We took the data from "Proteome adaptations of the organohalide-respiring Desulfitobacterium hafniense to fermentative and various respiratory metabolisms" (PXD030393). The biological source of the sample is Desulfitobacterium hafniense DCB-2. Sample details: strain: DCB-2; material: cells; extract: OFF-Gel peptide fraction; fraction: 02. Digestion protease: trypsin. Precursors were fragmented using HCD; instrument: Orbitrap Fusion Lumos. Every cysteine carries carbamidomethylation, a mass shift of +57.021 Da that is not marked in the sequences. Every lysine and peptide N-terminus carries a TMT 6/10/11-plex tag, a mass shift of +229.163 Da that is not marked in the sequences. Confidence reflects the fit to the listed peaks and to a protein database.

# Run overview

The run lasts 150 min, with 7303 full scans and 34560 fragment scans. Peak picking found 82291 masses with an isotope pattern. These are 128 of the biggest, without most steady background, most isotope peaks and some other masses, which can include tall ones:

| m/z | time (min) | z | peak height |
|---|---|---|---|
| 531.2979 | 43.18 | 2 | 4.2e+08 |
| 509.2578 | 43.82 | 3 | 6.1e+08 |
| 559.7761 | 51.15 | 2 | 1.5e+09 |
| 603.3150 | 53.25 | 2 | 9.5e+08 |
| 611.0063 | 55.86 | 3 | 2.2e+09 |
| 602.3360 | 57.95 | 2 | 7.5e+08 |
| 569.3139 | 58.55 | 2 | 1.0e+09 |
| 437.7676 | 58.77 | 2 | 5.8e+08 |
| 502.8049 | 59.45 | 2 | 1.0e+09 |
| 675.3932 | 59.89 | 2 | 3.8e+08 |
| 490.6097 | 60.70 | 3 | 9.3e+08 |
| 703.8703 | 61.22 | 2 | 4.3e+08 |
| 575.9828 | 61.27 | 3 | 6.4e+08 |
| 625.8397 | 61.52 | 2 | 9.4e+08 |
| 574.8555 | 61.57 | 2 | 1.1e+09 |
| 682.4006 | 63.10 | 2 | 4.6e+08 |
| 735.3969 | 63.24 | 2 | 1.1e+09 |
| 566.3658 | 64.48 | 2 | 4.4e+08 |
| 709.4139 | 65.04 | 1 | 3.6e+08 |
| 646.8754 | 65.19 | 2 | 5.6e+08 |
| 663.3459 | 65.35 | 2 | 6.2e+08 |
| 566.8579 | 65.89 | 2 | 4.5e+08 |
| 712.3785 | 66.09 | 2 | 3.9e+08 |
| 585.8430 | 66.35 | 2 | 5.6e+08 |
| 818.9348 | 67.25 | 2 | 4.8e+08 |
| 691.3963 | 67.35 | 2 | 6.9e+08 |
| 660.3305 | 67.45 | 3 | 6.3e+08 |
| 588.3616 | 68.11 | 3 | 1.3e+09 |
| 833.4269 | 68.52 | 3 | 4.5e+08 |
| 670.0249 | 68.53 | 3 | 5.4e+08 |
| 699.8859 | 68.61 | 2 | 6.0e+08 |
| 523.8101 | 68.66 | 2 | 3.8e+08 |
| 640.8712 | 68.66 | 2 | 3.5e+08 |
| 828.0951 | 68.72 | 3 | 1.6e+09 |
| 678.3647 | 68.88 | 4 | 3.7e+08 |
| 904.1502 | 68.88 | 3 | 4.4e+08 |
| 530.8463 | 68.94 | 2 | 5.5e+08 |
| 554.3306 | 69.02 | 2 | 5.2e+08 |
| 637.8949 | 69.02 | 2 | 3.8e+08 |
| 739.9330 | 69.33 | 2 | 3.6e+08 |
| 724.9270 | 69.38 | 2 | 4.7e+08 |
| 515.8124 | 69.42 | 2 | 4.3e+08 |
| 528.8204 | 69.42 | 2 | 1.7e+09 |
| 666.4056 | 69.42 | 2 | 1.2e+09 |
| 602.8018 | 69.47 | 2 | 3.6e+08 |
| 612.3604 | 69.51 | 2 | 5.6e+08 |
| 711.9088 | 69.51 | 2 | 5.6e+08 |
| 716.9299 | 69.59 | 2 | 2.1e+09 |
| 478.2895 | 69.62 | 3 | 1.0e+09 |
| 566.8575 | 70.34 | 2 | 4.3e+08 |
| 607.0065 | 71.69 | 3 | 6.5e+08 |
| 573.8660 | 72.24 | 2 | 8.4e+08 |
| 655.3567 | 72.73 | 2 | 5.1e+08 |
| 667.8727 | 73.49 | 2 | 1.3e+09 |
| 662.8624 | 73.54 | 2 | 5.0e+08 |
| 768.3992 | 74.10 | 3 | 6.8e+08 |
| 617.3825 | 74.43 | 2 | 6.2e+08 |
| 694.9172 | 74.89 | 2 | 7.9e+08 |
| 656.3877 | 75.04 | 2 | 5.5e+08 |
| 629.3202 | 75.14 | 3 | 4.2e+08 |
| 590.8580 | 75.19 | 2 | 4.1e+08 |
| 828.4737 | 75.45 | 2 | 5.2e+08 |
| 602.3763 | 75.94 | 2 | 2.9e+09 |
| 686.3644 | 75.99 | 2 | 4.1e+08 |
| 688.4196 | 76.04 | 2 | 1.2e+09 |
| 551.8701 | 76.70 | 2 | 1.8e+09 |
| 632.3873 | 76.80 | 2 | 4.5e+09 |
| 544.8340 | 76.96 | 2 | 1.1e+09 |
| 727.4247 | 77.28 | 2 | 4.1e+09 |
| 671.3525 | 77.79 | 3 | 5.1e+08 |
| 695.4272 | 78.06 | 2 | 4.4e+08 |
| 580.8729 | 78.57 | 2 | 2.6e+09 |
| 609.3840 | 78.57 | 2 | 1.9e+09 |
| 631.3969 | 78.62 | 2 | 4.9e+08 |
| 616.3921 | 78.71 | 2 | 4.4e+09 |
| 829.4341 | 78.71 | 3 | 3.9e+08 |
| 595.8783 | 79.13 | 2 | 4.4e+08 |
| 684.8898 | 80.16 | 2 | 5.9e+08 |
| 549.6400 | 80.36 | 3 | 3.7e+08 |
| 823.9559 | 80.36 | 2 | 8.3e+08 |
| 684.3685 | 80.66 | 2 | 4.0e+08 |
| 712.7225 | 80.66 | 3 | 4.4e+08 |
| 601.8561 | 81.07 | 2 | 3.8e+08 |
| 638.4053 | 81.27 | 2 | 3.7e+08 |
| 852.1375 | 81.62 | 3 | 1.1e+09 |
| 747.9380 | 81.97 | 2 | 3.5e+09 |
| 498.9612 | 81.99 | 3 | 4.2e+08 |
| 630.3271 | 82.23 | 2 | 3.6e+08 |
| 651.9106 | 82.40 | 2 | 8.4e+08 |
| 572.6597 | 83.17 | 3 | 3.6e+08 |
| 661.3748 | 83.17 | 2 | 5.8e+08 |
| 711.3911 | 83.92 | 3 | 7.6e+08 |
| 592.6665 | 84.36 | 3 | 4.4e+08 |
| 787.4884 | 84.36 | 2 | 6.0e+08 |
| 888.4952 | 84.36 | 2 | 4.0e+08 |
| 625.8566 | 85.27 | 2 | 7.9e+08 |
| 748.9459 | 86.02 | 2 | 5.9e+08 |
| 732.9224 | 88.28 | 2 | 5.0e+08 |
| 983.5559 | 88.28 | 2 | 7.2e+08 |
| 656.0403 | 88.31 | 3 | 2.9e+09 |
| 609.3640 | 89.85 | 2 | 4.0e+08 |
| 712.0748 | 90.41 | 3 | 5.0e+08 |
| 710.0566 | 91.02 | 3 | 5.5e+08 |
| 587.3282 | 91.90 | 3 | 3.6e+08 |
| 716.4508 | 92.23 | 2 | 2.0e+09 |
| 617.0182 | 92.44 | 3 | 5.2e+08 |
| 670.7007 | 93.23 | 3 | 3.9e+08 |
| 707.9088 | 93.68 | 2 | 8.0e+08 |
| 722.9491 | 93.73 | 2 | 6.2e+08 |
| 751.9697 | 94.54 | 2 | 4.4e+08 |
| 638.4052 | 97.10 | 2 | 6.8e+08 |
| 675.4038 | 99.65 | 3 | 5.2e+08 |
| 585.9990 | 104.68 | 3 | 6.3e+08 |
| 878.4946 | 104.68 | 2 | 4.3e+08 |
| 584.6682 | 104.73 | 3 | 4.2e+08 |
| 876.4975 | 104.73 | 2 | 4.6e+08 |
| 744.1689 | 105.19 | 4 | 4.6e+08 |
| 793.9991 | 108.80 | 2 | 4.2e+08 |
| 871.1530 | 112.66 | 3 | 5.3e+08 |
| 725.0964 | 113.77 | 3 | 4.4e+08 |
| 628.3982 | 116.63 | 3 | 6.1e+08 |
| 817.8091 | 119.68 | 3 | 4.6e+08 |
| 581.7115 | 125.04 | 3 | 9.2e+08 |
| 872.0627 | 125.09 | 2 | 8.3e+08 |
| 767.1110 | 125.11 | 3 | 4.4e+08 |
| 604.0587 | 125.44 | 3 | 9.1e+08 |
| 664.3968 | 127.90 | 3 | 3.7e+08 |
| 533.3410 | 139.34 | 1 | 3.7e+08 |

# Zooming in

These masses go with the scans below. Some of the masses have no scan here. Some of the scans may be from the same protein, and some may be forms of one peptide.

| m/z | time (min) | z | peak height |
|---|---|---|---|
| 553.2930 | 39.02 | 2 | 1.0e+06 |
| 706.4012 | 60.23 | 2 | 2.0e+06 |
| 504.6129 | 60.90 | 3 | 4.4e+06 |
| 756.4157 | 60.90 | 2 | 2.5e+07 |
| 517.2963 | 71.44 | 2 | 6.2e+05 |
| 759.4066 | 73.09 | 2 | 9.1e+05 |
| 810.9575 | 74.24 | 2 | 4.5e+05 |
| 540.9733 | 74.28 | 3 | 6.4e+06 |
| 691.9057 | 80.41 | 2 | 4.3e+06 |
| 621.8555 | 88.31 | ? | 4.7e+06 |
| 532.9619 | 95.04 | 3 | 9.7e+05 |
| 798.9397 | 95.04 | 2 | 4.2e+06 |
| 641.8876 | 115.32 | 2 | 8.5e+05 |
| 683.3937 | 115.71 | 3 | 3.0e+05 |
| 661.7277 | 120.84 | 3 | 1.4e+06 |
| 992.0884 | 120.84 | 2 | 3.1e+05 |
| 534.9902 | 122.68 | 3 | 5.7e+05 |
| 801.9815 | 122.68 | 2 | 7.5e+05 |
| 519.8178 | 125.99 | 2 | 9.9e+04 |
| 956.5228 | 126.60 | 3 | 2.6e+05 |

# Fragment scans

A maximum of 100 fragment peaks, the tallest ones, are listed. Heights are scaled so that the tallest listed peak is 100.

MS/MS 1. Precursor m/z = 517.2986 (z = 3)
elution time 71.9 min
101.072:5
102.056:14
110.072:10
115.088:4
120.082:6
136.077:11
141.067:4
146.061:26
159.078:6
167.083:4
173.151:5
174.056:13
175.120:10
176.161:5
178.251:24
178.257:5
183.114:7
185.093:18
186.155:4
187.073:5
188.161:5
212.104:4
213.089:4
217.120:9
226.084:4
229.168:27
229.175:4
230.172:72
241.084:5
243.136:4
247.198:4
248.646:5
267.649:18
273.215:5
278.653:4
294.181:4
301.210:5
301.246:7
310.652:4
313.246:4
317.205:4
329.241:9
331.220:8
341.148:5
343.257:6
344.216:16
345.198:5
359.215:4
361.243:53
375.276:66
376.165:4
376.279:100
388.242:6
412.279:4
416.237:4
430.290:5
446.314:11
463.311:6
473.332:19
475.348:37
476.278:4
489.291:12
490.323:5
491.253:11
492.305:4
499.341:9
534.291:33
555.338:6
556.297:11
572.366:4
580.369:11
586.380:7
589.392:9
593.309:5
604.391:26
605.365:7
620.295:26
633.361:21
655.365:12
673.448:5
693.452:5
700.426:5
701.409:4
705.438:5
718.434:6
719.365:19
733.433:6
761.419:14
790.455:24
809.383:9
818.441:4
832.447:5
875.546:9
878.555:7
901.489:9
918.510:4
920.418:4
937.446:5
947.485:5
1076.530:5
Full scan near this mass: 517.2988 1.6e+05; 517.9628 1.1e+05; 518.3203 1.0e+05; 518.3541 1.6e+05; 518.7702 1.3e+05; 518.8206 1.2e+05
What each peak is: 102.056 immonium E, 230.172 whole tag, 376.279 y1+, 475.348 y2+, 491.253 b2+, 556.297 b3-CH4SO+, 572.366 y3-NH3+, 589.392 y3+, 620.295 b3+, 655.365 b4-CH4SO+, 700.426 y4-H2O+, 701.409 y4-NH3+, 718.434 y4+, 719.365 b4+, 832.447 b5+
Top candidate: M[Oxidation]NEVIENVK
Reliability: good
Other contenders: -
From: Arsenite methyltransferase (Dhaf_3113, B8G075)

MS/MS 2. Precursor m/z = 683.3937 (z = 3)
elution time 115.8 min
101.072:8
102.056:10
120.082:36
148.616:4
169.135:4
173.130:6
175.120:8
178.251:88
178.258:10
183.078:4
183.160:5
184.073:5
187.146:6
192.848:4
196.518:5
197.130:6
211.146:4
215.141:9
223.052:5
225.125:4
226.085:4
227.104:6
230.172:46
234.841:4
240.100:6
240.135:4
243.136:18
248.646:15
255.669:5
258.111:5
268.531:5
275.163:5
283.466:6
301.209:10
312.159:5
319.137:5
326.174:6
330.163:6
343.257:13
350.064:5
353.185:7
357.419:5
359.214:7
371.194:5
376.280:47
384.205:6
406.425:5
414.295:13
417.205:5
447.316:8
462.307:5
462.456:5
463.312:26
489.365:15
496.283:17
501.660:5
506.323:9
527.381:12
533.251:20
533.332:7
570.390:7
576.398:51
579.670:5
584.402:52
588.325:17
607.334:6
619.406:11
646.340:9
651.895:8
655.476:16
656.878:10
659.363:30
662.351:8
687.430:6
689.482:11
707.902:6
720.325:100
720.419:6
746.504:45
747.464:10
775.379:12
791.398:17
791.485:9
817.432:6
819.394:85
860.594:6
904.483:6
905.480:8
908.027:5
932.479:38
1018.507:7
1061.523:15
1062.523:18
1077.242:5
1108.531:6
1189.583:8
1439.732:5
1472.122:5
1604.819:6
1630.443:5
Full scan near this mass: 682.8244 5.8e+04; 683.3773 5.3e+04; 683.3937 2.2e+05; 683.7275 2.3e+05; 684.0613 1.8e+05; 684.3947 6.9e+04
What each peak is: 101.072 immonium Q, 102.056 immonium E, 230.172 whole tag, 353.185 int LEQ-H2O, 371.194 int LEQ, 376.280 y1+, 489.365 y2+, 576.398 y3+, 689.482 y4+, 720.325 b5+, 746.504 y5+, 791.398 a6+, 819.394 b6+, 904.483 a7+, 932.479 b7+, 1061.523 b8+, 1062.523 b8+ M+1, 1189.583 b9+
Top candidate: CGSADVLEQLGISLK
Reliability: firm
Other contenders: -
From: Anthranilate phosphoribosyltransferase (trpD, B8FVH5)

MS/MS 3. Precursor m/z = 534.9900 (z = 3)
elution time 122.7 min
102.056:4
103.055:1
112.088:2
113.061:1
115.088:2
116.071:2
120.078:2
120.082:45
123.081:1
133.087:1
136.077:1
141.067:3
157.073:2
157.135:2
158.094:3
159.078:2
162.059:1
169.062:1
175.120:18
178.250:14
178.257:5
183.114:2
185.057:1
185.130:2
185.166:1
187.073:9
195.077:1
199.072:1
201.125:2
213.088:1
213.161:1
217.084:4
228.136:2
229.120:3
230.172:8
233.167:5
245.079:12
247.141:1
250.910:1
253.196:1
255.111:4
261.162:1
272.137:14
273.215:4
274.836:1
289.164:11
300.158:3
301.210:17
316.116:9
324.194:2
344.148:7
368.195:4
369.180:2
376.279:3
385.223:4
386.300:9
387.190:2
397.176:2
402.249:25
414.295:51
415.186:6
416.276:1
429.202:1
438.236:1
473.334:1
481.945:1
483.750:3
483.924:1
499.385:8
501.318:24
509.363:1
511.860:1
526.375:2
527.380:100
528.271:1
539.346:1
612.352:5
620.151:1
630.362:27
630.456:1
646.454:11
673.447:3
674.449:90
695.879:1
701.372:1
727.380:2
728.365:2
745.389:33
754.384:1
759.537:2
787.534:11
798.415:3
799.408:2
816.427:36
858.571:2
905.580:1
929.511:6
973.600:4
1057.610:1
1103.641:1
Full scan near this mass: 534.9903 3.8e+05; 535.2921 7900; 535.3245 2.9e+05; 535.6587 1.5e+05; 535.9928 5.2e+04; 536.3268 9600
What each peak is: 102.056 immonium E, 112.088 immonium R-NH3, 120.082 immonium F, 157.135 int IA-CO, 158.094 y1-NH3+, 159.078 int AD-CO, 175.120 y1+, 185.130 int IA, 185.166 int VI-CO, 187.073 int AD, 201.125 int EV-CO, 213.161 int VI, 217.084 int DE-CO, 228.136 int IN, 229.120 int EV, 230.172 whole tag, 233.167 int IF-CO, 245.079 int DE, 261.162 int IF, 272.137 y2-NH3+, 273.215 a1+, 289.164 y2+, 300.158 int IAD, 301.210 b1+, 316.116 int ADE, 344.148 int DEV, 385.223 y3-NH3+, 386.300 a2+, 402.249 y3+, 414.295 b2+, 415.186 int ADEV, 429.202 int IADE, 499.385 a3+, 501.318 y4+, 527.380 b3+, 612.352 y5-H2O+, 630.362 y5+, 646.454 a4+, 674.449 b4+, 727.380 y6-H2O+, 728.365 y6-NH3+, 745.389 y6+, 759.537 a5+, 787.534 b5+, 798.415 y7-H2O+, 816.427 y7+, 858.571 b6+, 929.511 y8+, 973.600 b7+
Top candidate: ALIFIADEVINR
Reliability: firm
Other contenders: -
From: Arsenite methyltransferase (Dhaf_3113, B8G075)

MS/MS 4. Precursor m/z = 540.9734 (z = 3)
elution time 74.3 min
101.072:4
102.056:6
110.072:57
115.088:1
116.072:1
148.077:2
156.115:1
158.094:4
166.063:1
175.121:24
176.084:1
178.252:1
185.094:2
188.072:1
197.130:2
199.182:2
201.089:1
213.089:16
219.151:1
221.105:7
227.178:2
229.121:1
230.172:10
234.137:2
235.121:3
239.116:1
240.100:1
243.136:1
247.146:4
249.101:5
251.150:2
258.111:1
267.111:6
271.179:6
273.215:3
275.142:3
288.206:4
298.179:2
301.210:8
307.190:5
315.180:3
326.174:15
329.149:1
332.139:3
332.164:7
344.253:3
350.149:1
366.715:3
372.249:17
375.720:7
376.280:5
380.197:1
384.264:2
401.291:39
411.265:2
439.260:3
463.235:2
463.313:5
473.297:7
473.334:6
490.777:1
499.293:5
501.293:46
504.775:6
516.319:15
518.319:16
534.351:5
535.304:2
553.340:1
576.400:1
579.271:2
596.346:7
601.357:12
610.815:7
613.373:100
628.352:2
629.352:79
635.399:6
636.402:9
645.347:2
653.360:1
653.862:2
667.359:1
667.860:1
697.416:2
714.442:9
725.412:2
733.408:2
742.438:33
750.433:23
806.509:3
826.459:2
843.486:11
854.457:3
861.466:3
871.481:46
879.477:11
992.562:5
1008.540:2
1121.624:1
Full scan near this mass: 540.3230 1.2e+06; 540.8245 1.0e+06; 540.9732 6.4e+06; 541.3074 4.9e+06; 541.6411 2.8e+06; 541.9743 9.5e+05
What each peak is: 101.072 immonium Q, 102.056 immonium E, 110.072 immonium H, 158.094 y1-NH3+, 175.121 y1+, 185.094 int PD-CO, 199.182 int IL-CO, 201.089 int AE, 213.089 int PD, 227.178 int IL, 229.121 int DI, 230.172 whole tag, 235.121 int HP, 239.116 int EH-CO, 240.100 int EQ-H2O, 243.136 int LE, 249.101 int EH-H2O, 258.111 int EQ, 267.111 int EH, 271.179 y2-NH3+, 273.215 a1+, 288.206 y2+, 301.210 b1+, 307.190 y5++, 326.174 int PDI, 329.149 int AEQ, 344.253 a2+, 350.149 int HPD, 366.715 y6-H2O++, 372.249 b2+, 375.720 y6++, 380.197 int LEH, 384.264 y3-NH3+, 401.291 y3+, 439.260 int PDIL, 463.235 int HPDI, 473.297 a3+, 499.293 y4-NH3+, 501.293 b3+, 504.775 b7++, 516.319 y4+, 596.346 y5-NH3+, 601.357 a4+, 610.815 b9++, 613.373 y5+, 629.352 b4+, 667.359 b10++, 667.860 b10++ M+1, 714.442 a5+, 725.412 b5-NH3+, 733.408 y6-NH3+, 742.438 b5+, 750.433 y6+, 843.486 a6+, 854.457 b6-NH3+, 861.466 y7-H2O+, 871.481 b6+, 879.477 y7+, 992.562 y8+, 1008.540 b7+
Top candidate: AAEQLEHPDILR
Reliability: firm
Other contenders: -
From: Uncharacterized protein (Dhaf_0672, B8FVV1)

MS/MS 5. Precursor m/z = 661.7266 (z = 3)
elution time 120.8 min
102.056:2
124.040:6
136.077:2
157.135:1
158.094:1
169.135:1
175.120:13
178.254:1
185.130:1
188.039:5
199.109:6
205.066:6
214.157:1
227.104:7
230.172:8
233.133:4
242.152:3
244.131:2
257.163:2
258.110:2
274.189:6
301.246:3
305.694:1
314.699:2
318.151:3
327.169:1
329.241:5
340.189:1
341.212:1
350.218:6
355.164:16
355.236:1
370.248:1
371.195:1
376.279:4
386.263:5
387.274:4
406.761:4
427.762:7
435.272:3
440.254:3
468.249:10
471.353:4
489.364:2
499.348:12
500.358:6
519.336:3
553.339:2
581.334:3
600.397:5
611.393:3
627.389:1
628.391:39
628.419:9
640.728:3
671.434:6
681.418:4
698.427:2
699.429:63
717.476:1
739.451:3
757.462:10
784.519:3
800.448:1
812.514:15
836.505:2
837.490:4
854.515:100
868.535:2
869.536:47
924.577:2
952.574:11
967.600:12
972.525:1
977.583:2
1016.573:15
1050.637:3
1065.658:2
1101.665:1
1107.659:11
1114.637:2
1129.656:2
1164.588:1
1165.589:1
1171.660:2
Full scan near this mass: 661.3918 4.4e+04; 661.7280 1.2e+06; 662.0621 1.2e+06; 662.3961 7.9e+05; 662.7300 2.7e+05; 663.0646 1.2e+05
What each peak is: 102.056 immonium E, 157.135 int AL-CO, 158.094 y1-NH3+, 175.120 y1+, 185.130 int AL, 199.109 int PE-CO, 205.066 int GM[Oxidation], 214.157 int QL-CO, 227.104 int PE, 230.172 whole tag, 242.152 int QL, 257.163 y2-NH3+, 258.110 int EQ, 274.189 y2+, 301.246 a1+, 318.151 int LGM[Oxidation], 329.241 b1+, 340.189 int LPE, 355.164 int PEQ, 355.236 int QLI, 370.248 y3-NH3+, 371.195 int EQL, 386.263 b2+, 387.274 y3+, 427.762 y7++, 468.249 int LPEQ, 471.353 a3+, 499.348 b3+, 500.358 y4+, 581.334 int PEQLI, 600.397 a4+, 611.393 y5-NH3+, 628.391 b4+, 628.419 y5+, 671.434 a5+, 681.418 b5-H2O+, 699.429 b5+, 739.451 y6-H2O+, 757.462 y6+, 784.519 a6+, 812.514 b6+, 836.505 y7-H2O+, 837.490 y7-NH3+, 854.515 y7+, 869.536 b7+, 952.574 b8-CH4SO+, 967.600 y8+, 1016.573 b8+, 1050.637 y9-CH4SO+, 1065.658 b9-CH4SO+, 1101.665 a9+, 1107.659 y10-CH4SO+, 1114.637 y9+, 1129.656 b9+, 1171.660 y10+
Top candidate: VGLEALGM[Oxidation]LPEQLIVR
Reliability: firm
Other contenders: -
From: Uncharacterized protein (Dhaf_0672, B8FVV1)

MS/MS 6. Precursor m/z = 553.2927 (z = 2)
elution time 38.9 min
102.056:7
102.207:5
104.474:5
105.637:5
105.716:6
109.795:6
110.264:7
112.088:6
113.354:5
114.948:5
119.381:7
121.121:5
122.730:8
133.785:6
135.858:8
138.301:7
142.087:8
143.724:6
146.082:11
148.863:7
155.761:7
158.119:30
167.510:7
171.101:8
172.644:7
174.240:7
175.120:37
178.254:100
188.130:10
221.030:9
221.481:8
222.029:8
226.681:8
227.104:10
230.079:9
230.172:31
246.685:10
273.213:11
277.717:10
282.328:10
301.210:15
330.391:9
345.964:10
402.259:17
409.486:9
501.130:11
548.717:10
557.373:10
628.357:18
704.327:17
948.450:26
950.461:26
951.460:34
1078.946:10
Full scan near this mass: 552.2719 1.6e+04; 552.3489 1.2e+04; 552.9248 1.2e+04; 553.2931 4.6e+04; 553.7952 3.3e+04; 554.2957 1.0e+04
What each peak is: 102.056 immonium E, 112.088 immonium R-NH3, 175.120 y1+, 230.172 whole tag, 273.213 a1+, 301.210 b1+, 402.259 b2+, 628.357 b4+, 704.327 y6+
Top candidate: ATPESSER
Reliability: good
Other contenders: -
From: Anthranilate phosphoribosyltransferase (trpD, B8FVH5)

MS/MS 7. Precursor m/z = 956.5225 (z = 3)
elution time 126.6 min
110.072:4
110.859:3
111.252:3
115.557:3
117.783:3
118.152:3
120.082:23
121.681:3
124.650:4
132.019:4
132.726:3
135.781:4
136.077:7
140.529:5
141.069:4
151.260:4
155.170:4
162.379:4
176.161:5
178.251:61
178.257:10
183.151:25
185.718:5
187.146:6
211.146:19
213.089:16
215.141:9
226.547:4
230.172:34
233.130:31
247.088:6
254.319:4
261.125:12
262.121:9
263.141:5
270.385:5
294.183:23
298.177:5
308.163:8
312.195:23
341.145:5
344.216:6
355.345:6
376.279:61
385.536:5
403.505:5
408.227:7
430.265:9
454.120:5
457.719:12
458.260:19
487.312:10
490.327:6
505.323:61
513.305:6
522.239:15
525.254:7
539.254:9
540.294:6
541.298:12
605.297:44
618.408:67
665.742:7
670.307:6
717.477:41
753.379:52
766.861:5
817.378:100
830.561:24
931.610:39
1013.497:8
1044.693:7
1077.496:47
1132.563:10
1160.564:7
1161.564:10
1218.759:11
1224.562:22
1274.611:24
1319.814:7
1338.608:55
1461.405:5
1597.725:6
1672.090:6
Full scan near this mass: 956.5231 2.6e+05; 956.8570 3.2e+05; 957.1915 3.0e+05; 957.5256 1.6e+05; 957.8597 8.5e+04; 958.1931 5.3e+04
What each peak is: 120.082 immonium F, 136.077 immonium Y, 183.151 int PL-CO, 187.146 int LT-CO, 211.146 int PL, 213.089 int PD, 215.141 int LT, 230.172 whole tag, 233.130 int PY-CO, 261.125 int PY, 262.121 int FN, 294.183 int PLT-H2O, 312.195 int PLT, 344.216 b1+, 376.279 y1+, 430.265 a2+, 458.260 b2+, 487.312 y2-H2O+, 505.323 y2+, 522.239 int PYFN, 541.298 b3-CH4SO+, 605.297 b3+, 618.408 y3+, 717.477 y4+, 753.379 b5-CH4SO+, 817.378 b5+, 830.561 y5+, 931.610 y6+, 1013.497 b7-CH4SO+, 1044.693 y7+, 1077.496 b7+, 1160.564 b8-CH4SO+, 1161.564 b8-CH4SO+ M+1, 1218.759 y9+, 1224.562 b8+, 1274.611 b9-CH4SO+, 1319.814 y10+, 1338.608 b9+
Top candidate: NNM[Oxidation]PDPYFNPLTSSLTLVLEK
Reliability: firm
Other contenders: -
From: ABC transporter permease (Dhaf_0490, B8FU08)

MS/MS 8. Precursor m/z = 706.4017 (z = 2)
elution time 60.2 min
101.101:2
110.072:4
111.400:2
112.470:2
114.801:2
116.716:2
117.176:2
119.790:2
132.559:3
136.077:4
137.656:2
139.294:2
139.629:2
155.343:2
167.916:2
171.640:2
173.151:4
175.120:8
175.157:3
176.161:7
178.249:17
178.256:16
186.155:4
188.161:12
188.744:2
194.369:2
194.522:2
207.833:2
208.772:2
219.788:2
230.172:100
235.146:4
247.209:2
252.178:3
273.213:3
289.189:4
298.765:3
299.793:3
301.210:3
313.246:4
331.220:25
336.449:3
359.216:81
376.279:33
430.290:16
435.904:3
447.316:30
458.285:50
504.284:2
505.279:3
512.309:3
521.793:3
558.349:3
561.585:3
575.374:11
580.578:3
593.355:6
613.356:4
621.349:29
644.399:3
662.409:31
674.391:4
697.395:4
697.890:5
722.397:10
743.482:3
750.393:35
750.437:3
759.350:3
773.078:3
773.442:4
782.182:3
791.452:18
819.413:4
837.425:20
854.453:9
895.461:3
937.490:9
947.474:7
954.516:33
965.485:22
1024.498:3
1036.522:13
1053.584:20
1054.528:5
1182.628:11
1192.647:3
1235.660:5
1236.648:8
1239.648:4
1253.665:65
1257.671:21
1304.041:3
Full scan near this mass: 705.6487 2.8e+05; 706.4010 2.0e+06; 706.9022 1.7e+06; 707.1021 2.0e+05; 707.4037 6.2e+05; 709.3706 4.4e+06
What each peak is: 136.077 immonium Y, 230.172 whole tag, 331.220 a1+, 359.216 b1+, 376.279 y1+, 430.290 a2+, 447.316 y2+, 458.285 b2+, 558.349 y3-NH3+, 575.374 y3+, 593.355 a3+, 621.349 b3+, 644.399 y4-H2O+, 662.409 y4+, 697.395 precursor-H2O++, 697.890 precursor-NH3++, 722.397 a4+, 750.393 b4+, 773.442 y5-H2O+, 791.452 y5+, 819.413 b5-H2O+, 837.425 b5+, 937.490 y6-NH3+, 947.474 b6-H2O+, 954.516 y6+, 965.485 b6+, 1036.522 b7+, 1053.584 y7+
Top candidate: EVYESQAK
Reliability: firm
Other contenders: -
From: ABC transporter related (Dhaf_2245, B8FSR5)

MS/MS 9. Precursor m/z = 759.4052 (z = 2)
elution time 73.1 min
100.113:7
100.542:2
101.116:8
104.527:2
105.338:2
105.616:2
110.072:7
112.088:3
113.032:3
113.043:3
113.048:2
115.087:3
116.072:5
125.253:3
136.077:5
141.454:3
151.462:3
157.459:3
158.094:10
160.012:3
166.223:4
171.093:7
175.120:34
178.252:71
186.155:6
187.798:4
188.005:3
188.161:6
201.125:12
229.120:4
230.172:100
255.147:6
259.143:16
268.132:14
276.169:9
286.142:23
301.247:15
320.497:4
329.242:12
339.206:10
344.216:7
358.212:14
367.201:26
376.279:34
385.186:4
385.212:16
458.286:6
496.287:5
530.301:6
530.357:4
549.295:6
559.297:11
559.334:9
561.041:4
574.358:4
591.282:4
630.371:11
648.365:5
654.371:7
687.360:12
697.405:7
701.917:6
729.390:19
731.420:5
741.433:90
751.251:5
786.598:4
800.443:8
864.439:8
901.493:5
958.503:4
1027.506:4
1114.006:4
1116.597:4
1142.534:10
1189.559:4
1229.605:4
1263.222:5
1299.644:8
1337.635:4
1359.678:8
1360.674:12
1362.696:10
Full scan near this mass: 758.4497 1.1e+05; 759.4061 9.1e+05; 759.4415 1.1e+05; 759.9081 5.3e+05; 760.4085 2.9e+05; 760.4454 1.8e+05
What each peak is: nothing assigned
Top candidate: not identified

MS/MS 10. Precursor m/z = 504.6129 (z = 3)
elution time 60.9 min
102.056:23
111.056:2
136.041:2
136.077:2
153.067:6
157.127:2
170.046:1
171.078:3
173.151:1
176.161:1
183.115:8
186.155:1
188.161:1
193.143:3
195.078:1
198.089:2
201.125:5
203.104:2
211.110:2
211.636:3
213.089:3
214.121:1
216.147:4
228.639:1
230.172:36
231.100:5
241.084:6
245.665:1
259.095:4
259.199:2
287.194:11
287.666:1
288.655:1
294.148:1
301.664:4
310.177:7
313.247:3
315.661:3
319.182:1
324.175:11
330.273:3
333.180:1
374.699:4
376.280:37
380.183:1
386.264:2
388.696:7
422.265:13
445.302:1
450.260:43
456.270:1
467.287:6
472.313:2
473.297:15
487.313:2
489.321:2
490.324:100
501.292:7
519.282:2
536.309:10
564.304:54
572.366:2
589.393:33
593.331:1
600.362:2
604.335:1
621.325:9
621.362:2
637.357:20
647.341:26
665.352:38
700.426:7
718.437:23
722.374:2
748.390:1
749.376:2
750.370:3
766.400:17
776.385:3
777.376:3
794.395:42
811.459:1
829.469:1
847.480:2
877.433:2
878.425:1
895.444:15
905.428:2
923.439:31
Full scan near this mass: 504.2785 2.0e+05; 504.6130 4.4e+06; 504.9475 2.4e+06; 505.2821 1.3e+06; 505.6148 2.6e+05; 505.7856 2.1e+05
What each peak is: 102.056 immonium E, 136.077 immonium Y, 203.104 int TE-CO, 213.089 int TE-H2O, 214.121 int VN, 230.172 whole tag, 231.100 int TE, 241.084 int EE-H2O, 245.665 y2++, 259.095 int EE, 259.199 a1+, 287.194 b1+, 376.280 y1+, 422.265 a2+, 450.260 b2+, 472.313 y2-H2O+, 473.297 y2-NH3+, 490.324 y2+, 536.309 a3+, 564.304 b3+, 572.366 y3-NH3+, 589.393 y3+, 637.357 a4+, 647.341 b4-H2O+, 665.352 b4+, 700.426 y4-H2O+, 718.437 y4+, 766.400 a5+, 776.385 b5-H2O+, 777.376 b5-NH3+, 794.395 b5+, 829.469 y5-H2O+, 847.480 y5+, 895.444 a6+, 905.428 b6-H2O+, 923.439 b6+
Top candidate: GYNTEEVNK
Reliability: firm
Other contenders: -
From: DivIVA family protein (Dhaf_4043, B8FT37)

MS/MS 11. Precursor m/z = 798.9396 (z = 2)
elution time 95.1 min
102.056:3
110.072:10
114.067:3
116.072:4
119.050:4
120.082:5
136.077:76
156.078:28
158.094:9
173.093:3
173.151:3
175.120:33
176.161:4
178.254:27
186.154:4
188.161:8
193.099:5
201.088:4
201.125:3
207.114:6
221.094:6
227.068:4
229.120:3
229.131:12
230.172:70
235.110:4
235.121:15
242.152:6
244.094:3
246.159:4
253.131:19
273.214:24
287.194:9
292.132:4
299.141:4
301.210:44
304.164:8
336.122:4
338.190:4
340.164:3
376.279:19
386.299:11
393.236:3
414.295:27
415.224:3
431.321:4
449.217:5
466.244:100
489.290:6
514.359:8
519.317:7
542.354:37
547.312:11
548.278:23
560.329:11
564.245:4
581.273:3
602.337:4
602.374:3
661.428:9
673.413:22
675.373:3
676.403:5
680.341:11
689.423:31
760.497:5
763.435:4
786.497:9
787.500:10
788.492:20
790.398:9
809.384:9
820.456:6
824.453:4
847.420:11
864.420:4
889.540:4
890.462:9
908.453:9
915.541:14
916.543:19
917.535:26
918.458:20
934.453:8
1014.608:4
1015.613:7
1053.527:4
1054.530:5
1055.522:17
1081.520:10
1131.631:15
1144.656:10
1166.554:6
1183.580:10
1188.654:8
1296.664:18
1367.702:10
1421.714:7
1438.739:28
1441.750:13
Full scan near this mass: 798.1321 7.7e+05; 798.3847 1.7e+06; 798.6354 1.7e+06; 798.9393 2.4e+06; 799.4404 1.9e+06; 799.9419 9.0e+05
What each peak is: 102.056 immonium E, 120.082 immonium F, 136.077 immonium Y, 158.094 y1-NH3+, 175.120 y1+, 193.099 int GY-CO, 201.125 int VE-CO, 207.114 int YA-CO, 221.094 int GY, 229.120 int VE, 229.131 y2-NH3+, 230.172 whole tag, 235.110 int YA, 242.152 int LQ, 246.159 y2+, 273.214 a1+, 292.132 int GYA, 301.210 b1+, 336.122 int DGY, 386.299 a2+, 414.295 b2+, 449.217 y4-NH3+, 466.244 y4+, 514.359 a3+, 542.354 b3+, 564.245 y5-NH3+, 581.273 y5+, 661.428 a4+, 680.341 y6+, 689.423 b4+, 760.497 a5+, 788.492 b5+, 809.384 y7+, 889.540 a6+, 908.453 y8+, 917.535 b6+, 1055.522 y9+, 1131.631 b8+, 1166.554 y10-NH3+, 1183.580 y10+, 1188.654 b9+, 1296.664 y11+
Top candidate: ALQFVEVDGYAR
Reliability: firm
Other contenders: -
From: 4Fe-4S ferredoxin iron-sulfur binding domain protein (Dhaf_0881, B8FX58)

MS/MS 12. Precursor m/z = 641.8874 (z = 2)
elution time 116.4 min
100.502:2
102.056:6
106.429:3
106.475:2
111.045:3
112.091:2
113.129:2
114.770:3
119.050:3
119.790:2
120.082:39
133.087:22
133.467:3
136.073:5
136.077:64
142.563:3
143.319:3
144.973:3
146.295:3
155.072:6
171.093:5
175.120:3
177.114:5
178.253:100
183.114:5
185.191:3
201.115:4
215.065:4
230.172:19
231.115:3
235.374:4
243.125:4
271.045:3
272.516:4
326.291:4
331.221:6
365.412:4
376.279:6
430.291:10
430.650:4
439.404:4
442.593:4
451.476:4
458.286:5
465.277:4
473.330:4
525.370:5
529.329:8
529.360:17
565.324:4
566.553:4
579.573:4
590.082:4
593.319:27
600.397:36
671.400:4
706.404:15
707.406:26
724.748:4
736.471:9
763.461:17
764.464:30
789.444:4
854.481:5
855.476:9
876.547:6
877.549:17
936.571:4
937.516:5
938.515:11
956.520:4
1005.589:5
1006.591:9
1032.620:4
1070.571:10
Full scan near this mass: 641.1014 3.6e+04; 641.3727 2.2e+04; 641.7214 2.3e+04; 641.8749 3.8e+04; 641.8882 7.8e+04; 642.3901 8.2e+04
What each peak is: nothing assigned
Top candidate: no confident match

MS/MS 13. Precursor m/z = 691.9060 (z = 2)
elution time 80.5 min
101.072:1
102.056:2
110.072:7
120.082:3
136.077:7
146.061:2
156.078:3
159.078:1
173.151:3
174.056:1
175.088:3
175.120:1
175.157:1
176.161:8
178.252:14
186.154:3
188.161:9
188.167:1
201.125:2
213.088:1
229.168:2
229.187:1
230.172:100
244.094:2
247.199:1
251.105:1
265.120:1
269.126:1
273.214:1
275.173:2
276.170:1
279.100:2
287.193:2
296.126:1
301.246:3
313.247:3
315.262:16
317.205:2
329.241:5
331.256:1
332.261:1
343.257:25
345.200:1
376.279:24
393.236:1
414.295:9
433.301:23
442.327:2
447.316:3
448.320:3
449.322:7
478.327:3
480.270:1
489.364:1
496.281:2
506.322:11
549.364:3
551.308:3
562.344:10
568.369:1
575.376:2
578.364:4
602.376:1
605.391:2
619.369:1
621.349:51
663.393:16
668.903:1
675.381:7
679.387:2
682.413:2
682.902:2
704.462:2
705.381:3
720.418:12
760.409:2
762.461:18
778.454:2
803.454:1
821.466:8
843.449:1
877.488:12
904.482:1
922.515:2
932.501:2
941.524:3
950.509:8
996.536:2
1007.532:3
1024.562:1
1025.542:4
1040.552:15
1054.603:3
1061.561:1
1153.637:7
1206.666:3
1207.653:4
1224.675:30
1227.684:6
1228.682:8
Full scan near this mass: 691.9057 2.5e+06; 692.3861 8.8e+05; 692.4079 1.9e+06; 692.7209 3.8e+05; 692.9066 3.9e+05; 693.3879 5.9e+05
What each peak is: 102.056 immonium E, 136.077 immonium Y, 201.125 int VT, 230.172 whole tag, 251.105 int YD-CO, 279.100 int YD, 315.262 a1+, 343.257 b1+, 376.279 y1+, 433.301 y2+, 478.327 a2+, 506.322 b2+, 562.344 y3+, 621.349 b3+, 663.393 y4+, 682.902 precursor-H2O++, 720.418 b4+, 762.461 y5+, 803.454 b5-H2O+, 821.466 b5+, 877.488 y6+, 922.515 a6+, 932.501 b6-H2O+, 950.509 b6+, 1007.532 b7+, 1040.552 y7+
Top candidate: LYDVTEGK
Reliability: firm
Other contenders: -
From: ABC transporter related (Dhaf_2245, B8FSR5)

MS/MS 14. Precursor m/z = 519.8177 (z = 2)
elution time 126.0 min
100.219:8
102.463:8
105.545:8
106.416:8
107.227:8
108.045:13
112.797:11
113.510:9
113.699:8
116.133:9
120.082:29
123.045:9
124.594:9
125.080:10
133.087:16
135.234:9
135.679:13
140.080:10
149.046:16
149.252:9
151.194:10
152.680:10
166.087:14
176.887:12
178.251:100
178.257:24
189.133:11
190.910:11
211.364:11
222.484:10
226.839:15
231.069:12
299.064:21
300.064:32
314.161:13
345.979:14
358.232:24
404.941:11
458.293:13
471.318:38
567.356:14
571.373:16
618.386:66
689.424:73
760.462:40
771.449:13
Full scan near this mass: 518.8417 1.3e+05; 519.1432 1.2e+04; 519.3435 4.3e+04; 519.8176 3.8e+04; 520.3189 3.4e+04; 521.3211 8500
What each peak is: 120.082 immonium F, 166.087 y1+, 358.232 b1+, 471.318 b2+, 618.386 b3+, 689.424 b4+, 760.462 b5+
Top candidate: QLFAAIF
Reliability: firm
Other contenders: -
From: 4Fe-4S ferredoxin iron-sulfur binding domain protein (Dhaf_0881, B8FX58)

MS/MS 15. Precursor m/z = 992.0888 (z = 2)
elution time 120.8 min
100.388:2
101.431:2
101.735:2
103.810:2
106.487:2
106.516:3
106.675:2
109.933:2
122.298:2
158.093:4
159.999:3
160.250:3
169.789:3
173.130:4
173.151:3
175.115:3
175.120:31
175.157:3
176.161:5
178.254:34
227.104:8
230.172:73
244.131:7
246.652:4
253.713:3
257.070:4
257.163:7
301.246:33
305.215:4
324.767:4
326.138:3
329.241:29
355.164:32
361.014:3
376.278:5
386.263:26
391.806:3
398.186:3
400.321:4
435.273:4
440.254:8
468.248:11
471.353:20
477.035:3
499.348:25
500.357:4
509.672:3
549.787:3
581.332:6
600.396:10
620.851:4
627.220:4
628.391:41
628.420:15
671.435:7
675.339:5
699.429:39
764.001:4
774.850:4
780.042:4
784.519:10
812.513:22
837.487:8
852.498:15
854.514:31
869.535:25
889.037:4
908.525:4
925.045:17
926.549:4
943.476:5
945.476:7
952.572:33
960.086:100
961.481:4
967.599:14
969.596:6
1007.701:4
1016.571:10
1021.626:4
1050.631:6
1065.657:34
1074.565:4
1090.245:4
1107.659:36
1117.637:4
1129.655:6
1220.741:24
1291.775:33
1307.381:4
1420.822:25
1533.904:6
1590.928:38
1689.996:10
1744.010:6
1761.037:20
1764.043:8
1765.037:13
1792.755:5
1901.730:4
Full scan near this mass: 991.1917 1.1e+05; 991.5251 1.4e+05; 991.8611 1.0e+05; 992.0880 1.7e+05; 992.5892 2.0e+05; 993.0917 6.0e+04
The same neutral mass as scan 5, at another charge and at about the same time. Recurring here: scan 5's b7+, b8+, b9+, y1+, y4+, y5+, y7+ and y8+.
What each peak is: 158.093 y1-NH3+, 175.120 y1+, 230.172 whole tag, 257.163 y2-NH3+, 301.246 a1+, 329.241 b1+, 355.164 int PEQ, 386.263 b2+, 468.248 int LPEQ, 471.353 a3+, 499.348 b3+, 500.357 y4+, 581.332 int PEQLI, 600.396 a4+, 628.391 b4+, 628.420 y5+, 671.435 a5+, 699.429 b5+, 784.519 a6+, 812.513 b6+, 837.487 y7-NH3+, 854.514 y7+, 869.535 b7+, 952.572 b8-CH4SO+, 960.086 precursor-CH4SO++, 967.599 y8+, 1016.571 b8+, 1050.631 y9-CH4SO+, 1065.657 b9-CH4SO+, 1107.659 y10-CH4SO+, 1129.655 b9+, 1220.741 y11-CH4SO+, 1291.775 y12-CH4SO+, 1420.822 y13-CH4SO+, 1533.904 y14-CH4SO+, 1590.928 y15-CH4SO+
Top candidate: VGLEALGM[Oxidation]LPEQLIVR
Reliability: firm
Other contenders: -
From: Uncharacterized protein (Dhaf_0672, B8FVV1)

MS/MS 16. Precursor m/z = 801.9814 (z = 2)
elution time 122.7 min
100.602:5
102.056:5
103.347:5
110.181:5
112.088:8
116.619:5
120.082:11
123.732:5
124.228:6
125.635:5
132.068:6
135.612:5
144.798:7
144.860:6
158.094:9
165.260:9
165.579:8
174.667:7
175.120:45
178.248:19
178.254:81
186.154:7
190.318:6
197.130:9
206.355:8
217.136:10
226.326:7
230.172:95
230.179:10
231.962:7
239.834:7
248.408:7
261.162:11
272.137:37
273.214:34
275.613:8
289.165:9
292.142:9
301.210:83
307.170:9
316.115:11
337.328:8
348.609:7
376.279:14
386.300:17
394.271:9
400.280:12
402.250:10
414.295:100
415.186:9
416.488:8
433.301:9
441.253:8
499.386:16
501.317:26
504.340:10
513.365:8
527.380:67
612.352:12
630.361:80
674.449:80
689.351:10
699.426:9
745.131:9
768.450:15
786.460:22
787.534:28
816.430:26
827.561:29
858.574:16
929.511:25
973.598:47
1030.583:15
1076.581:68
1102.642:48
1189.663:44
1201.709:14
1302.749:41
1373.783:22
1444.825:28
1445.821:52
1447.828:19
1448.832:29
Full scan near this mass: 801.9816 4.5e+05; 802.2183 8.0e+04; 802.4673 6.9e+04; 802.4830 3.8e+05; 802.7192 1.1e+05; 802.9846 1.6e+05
The same neutral mass as scan 3, at another charge and at about the same time. Recurring here: scan 3's b7+, y1+, y2+, y3+, y4+, y5+, y7+ and y8+.
What each peak is: 102.056 immonium E, 112.088 immonium R-NH3, 120.082 immonium F, 158.094 y1-NH3+, 175.120 y1+, 230.172 whole tag, 261.162 int IF, 272.137 y2-NH3+, 273.214 a1+, 289.165 y2+, 301.210 b1+, 316.115 int ADE, 386.300 a2+, 402.250 y3+, 414.295 b2+, 415.186 int ADEV, 499.386 a3+, 501.317 y4+, 527.380 b3+, 612.352 y5-H2O+, 630.361 y5+, 674.449 b4+, 787.534 b5+, 816.430 y7+, 858.574 b6+, 929.511 y8+, 973.598 b7+, 1076.581 y9+, 1102.642 b8+, 1189.663 y10+, 1201.709 b9+, 1302.749 y11+
Top candidate: ALIFIADEVINR
Reliability: firm
Other contenders: -
From: Arsenite methyltransferase (Dhaf_3113, B8G075)

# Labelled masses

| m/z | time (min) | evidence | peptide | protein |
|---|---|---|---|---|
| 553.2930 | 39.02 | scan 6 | ATPESSER | trpD |
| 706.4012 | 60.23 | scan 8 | EVYESQAK | ABC transporter related (B8FSR5) |
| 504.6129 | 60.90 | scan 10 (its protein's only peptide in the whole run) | GYNTEEVNK | DivIVA family protein (B8FT37) (rests on one peptide) |
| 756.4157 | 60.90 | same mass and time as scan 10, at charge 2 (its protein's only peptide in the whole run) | GYNTEEVNK | DivIVA family protein (B8FT37) (rests on one peptide) |
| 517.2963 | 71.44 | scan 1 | M[Oxidation]NEVIENVK | Arsenite methyltransferase (B8G075) |
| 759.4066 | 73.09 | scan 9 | unlabelled | - |
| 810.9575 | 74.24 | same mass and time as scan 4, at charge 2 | AAEQLEHPDILR | Uncharacterized protein (B8FVV1) |
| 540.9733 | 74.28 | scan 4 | AAEQLEHPDILR | Uncharacterized protein (B8FVV1) |
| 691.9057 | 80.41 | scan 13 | LYDVTEGK | ABC transporter related (B8FSR5) |
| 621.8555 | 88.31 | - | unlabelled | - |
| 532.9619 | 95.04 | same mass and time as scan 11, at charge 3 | ALQFVEVDGYAR | 4Fe-4S ferredoxin iron-sulfur binding domain protein (B8FX58) |
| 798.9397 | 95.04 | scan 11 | ALQFVEVDGYAR | 4Fe-4S ferredoxin iron-sulfur binding domain protein (B8FX58) |
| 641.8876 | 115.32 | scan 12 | unlabelled | - |
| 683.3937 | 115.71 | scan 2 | CGSADVLEQLGISLK | trpD |
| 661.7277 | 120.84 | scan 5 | VGLEALGM[Oxidation]LPEQLIVR | Uncharacterized protein (B8FVV1) |
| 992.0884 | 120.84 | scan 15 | VGLEALGM[Oxidation]LPEQLIVR | Uncharacterized protein (B8FVV1) |
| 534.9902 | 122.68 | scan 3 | ALIFIADEVINR | Arsenite methyltransferase (B8G075) |
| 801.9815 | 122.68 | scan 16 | ALIFIADEVINR | Arsenite methyltransferase (B8G075) |
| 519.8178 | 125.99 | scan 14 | QLFAAIF | 4Fe-4S ferredoxin iron-sulfur binding domain protein (B8FX58) |
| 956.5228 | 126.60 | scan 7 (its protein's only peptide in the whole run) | NNM[Oxidation]PDPYFNPLTSSLTLVLEK | ABC transporter permease (B8FU08) (rests on one peptide) |

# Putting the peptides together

- Scans 1, 3 and 16: 2 peptides of Arsenite methyltransferase (Dhaf_3113, B8G075). These scans cover residues 1-9 and 41-52 of its 350 residues.
- Scans 2 and 6: 2 peptides of Anthranilate phosphoribosyltransferase (trpD, B8FVH5). These scans cover residues 120-142 of its 336 residues.
- Scans 4, 5 and 15: 2 peptides of Uncharacterized protein (Dhaf_0672, B8FVV1). These scans cover residues 286-301 and 311-322 of its 552 residues.
- Scans 8 and 13: 2 peptides of ABC transporter related (Dhaf_2245, B8FSR5). These scans cover residues 389-396 and 570-577 of its 582 residues.
- Scans 11 and 14: 2 peptides of 4Fe-4S ferredoxin iron-sulfur binding domain protein (Dhaf_0881, B8FX58). These scans cover residues 30-36 and 138-149 of its 166 residues.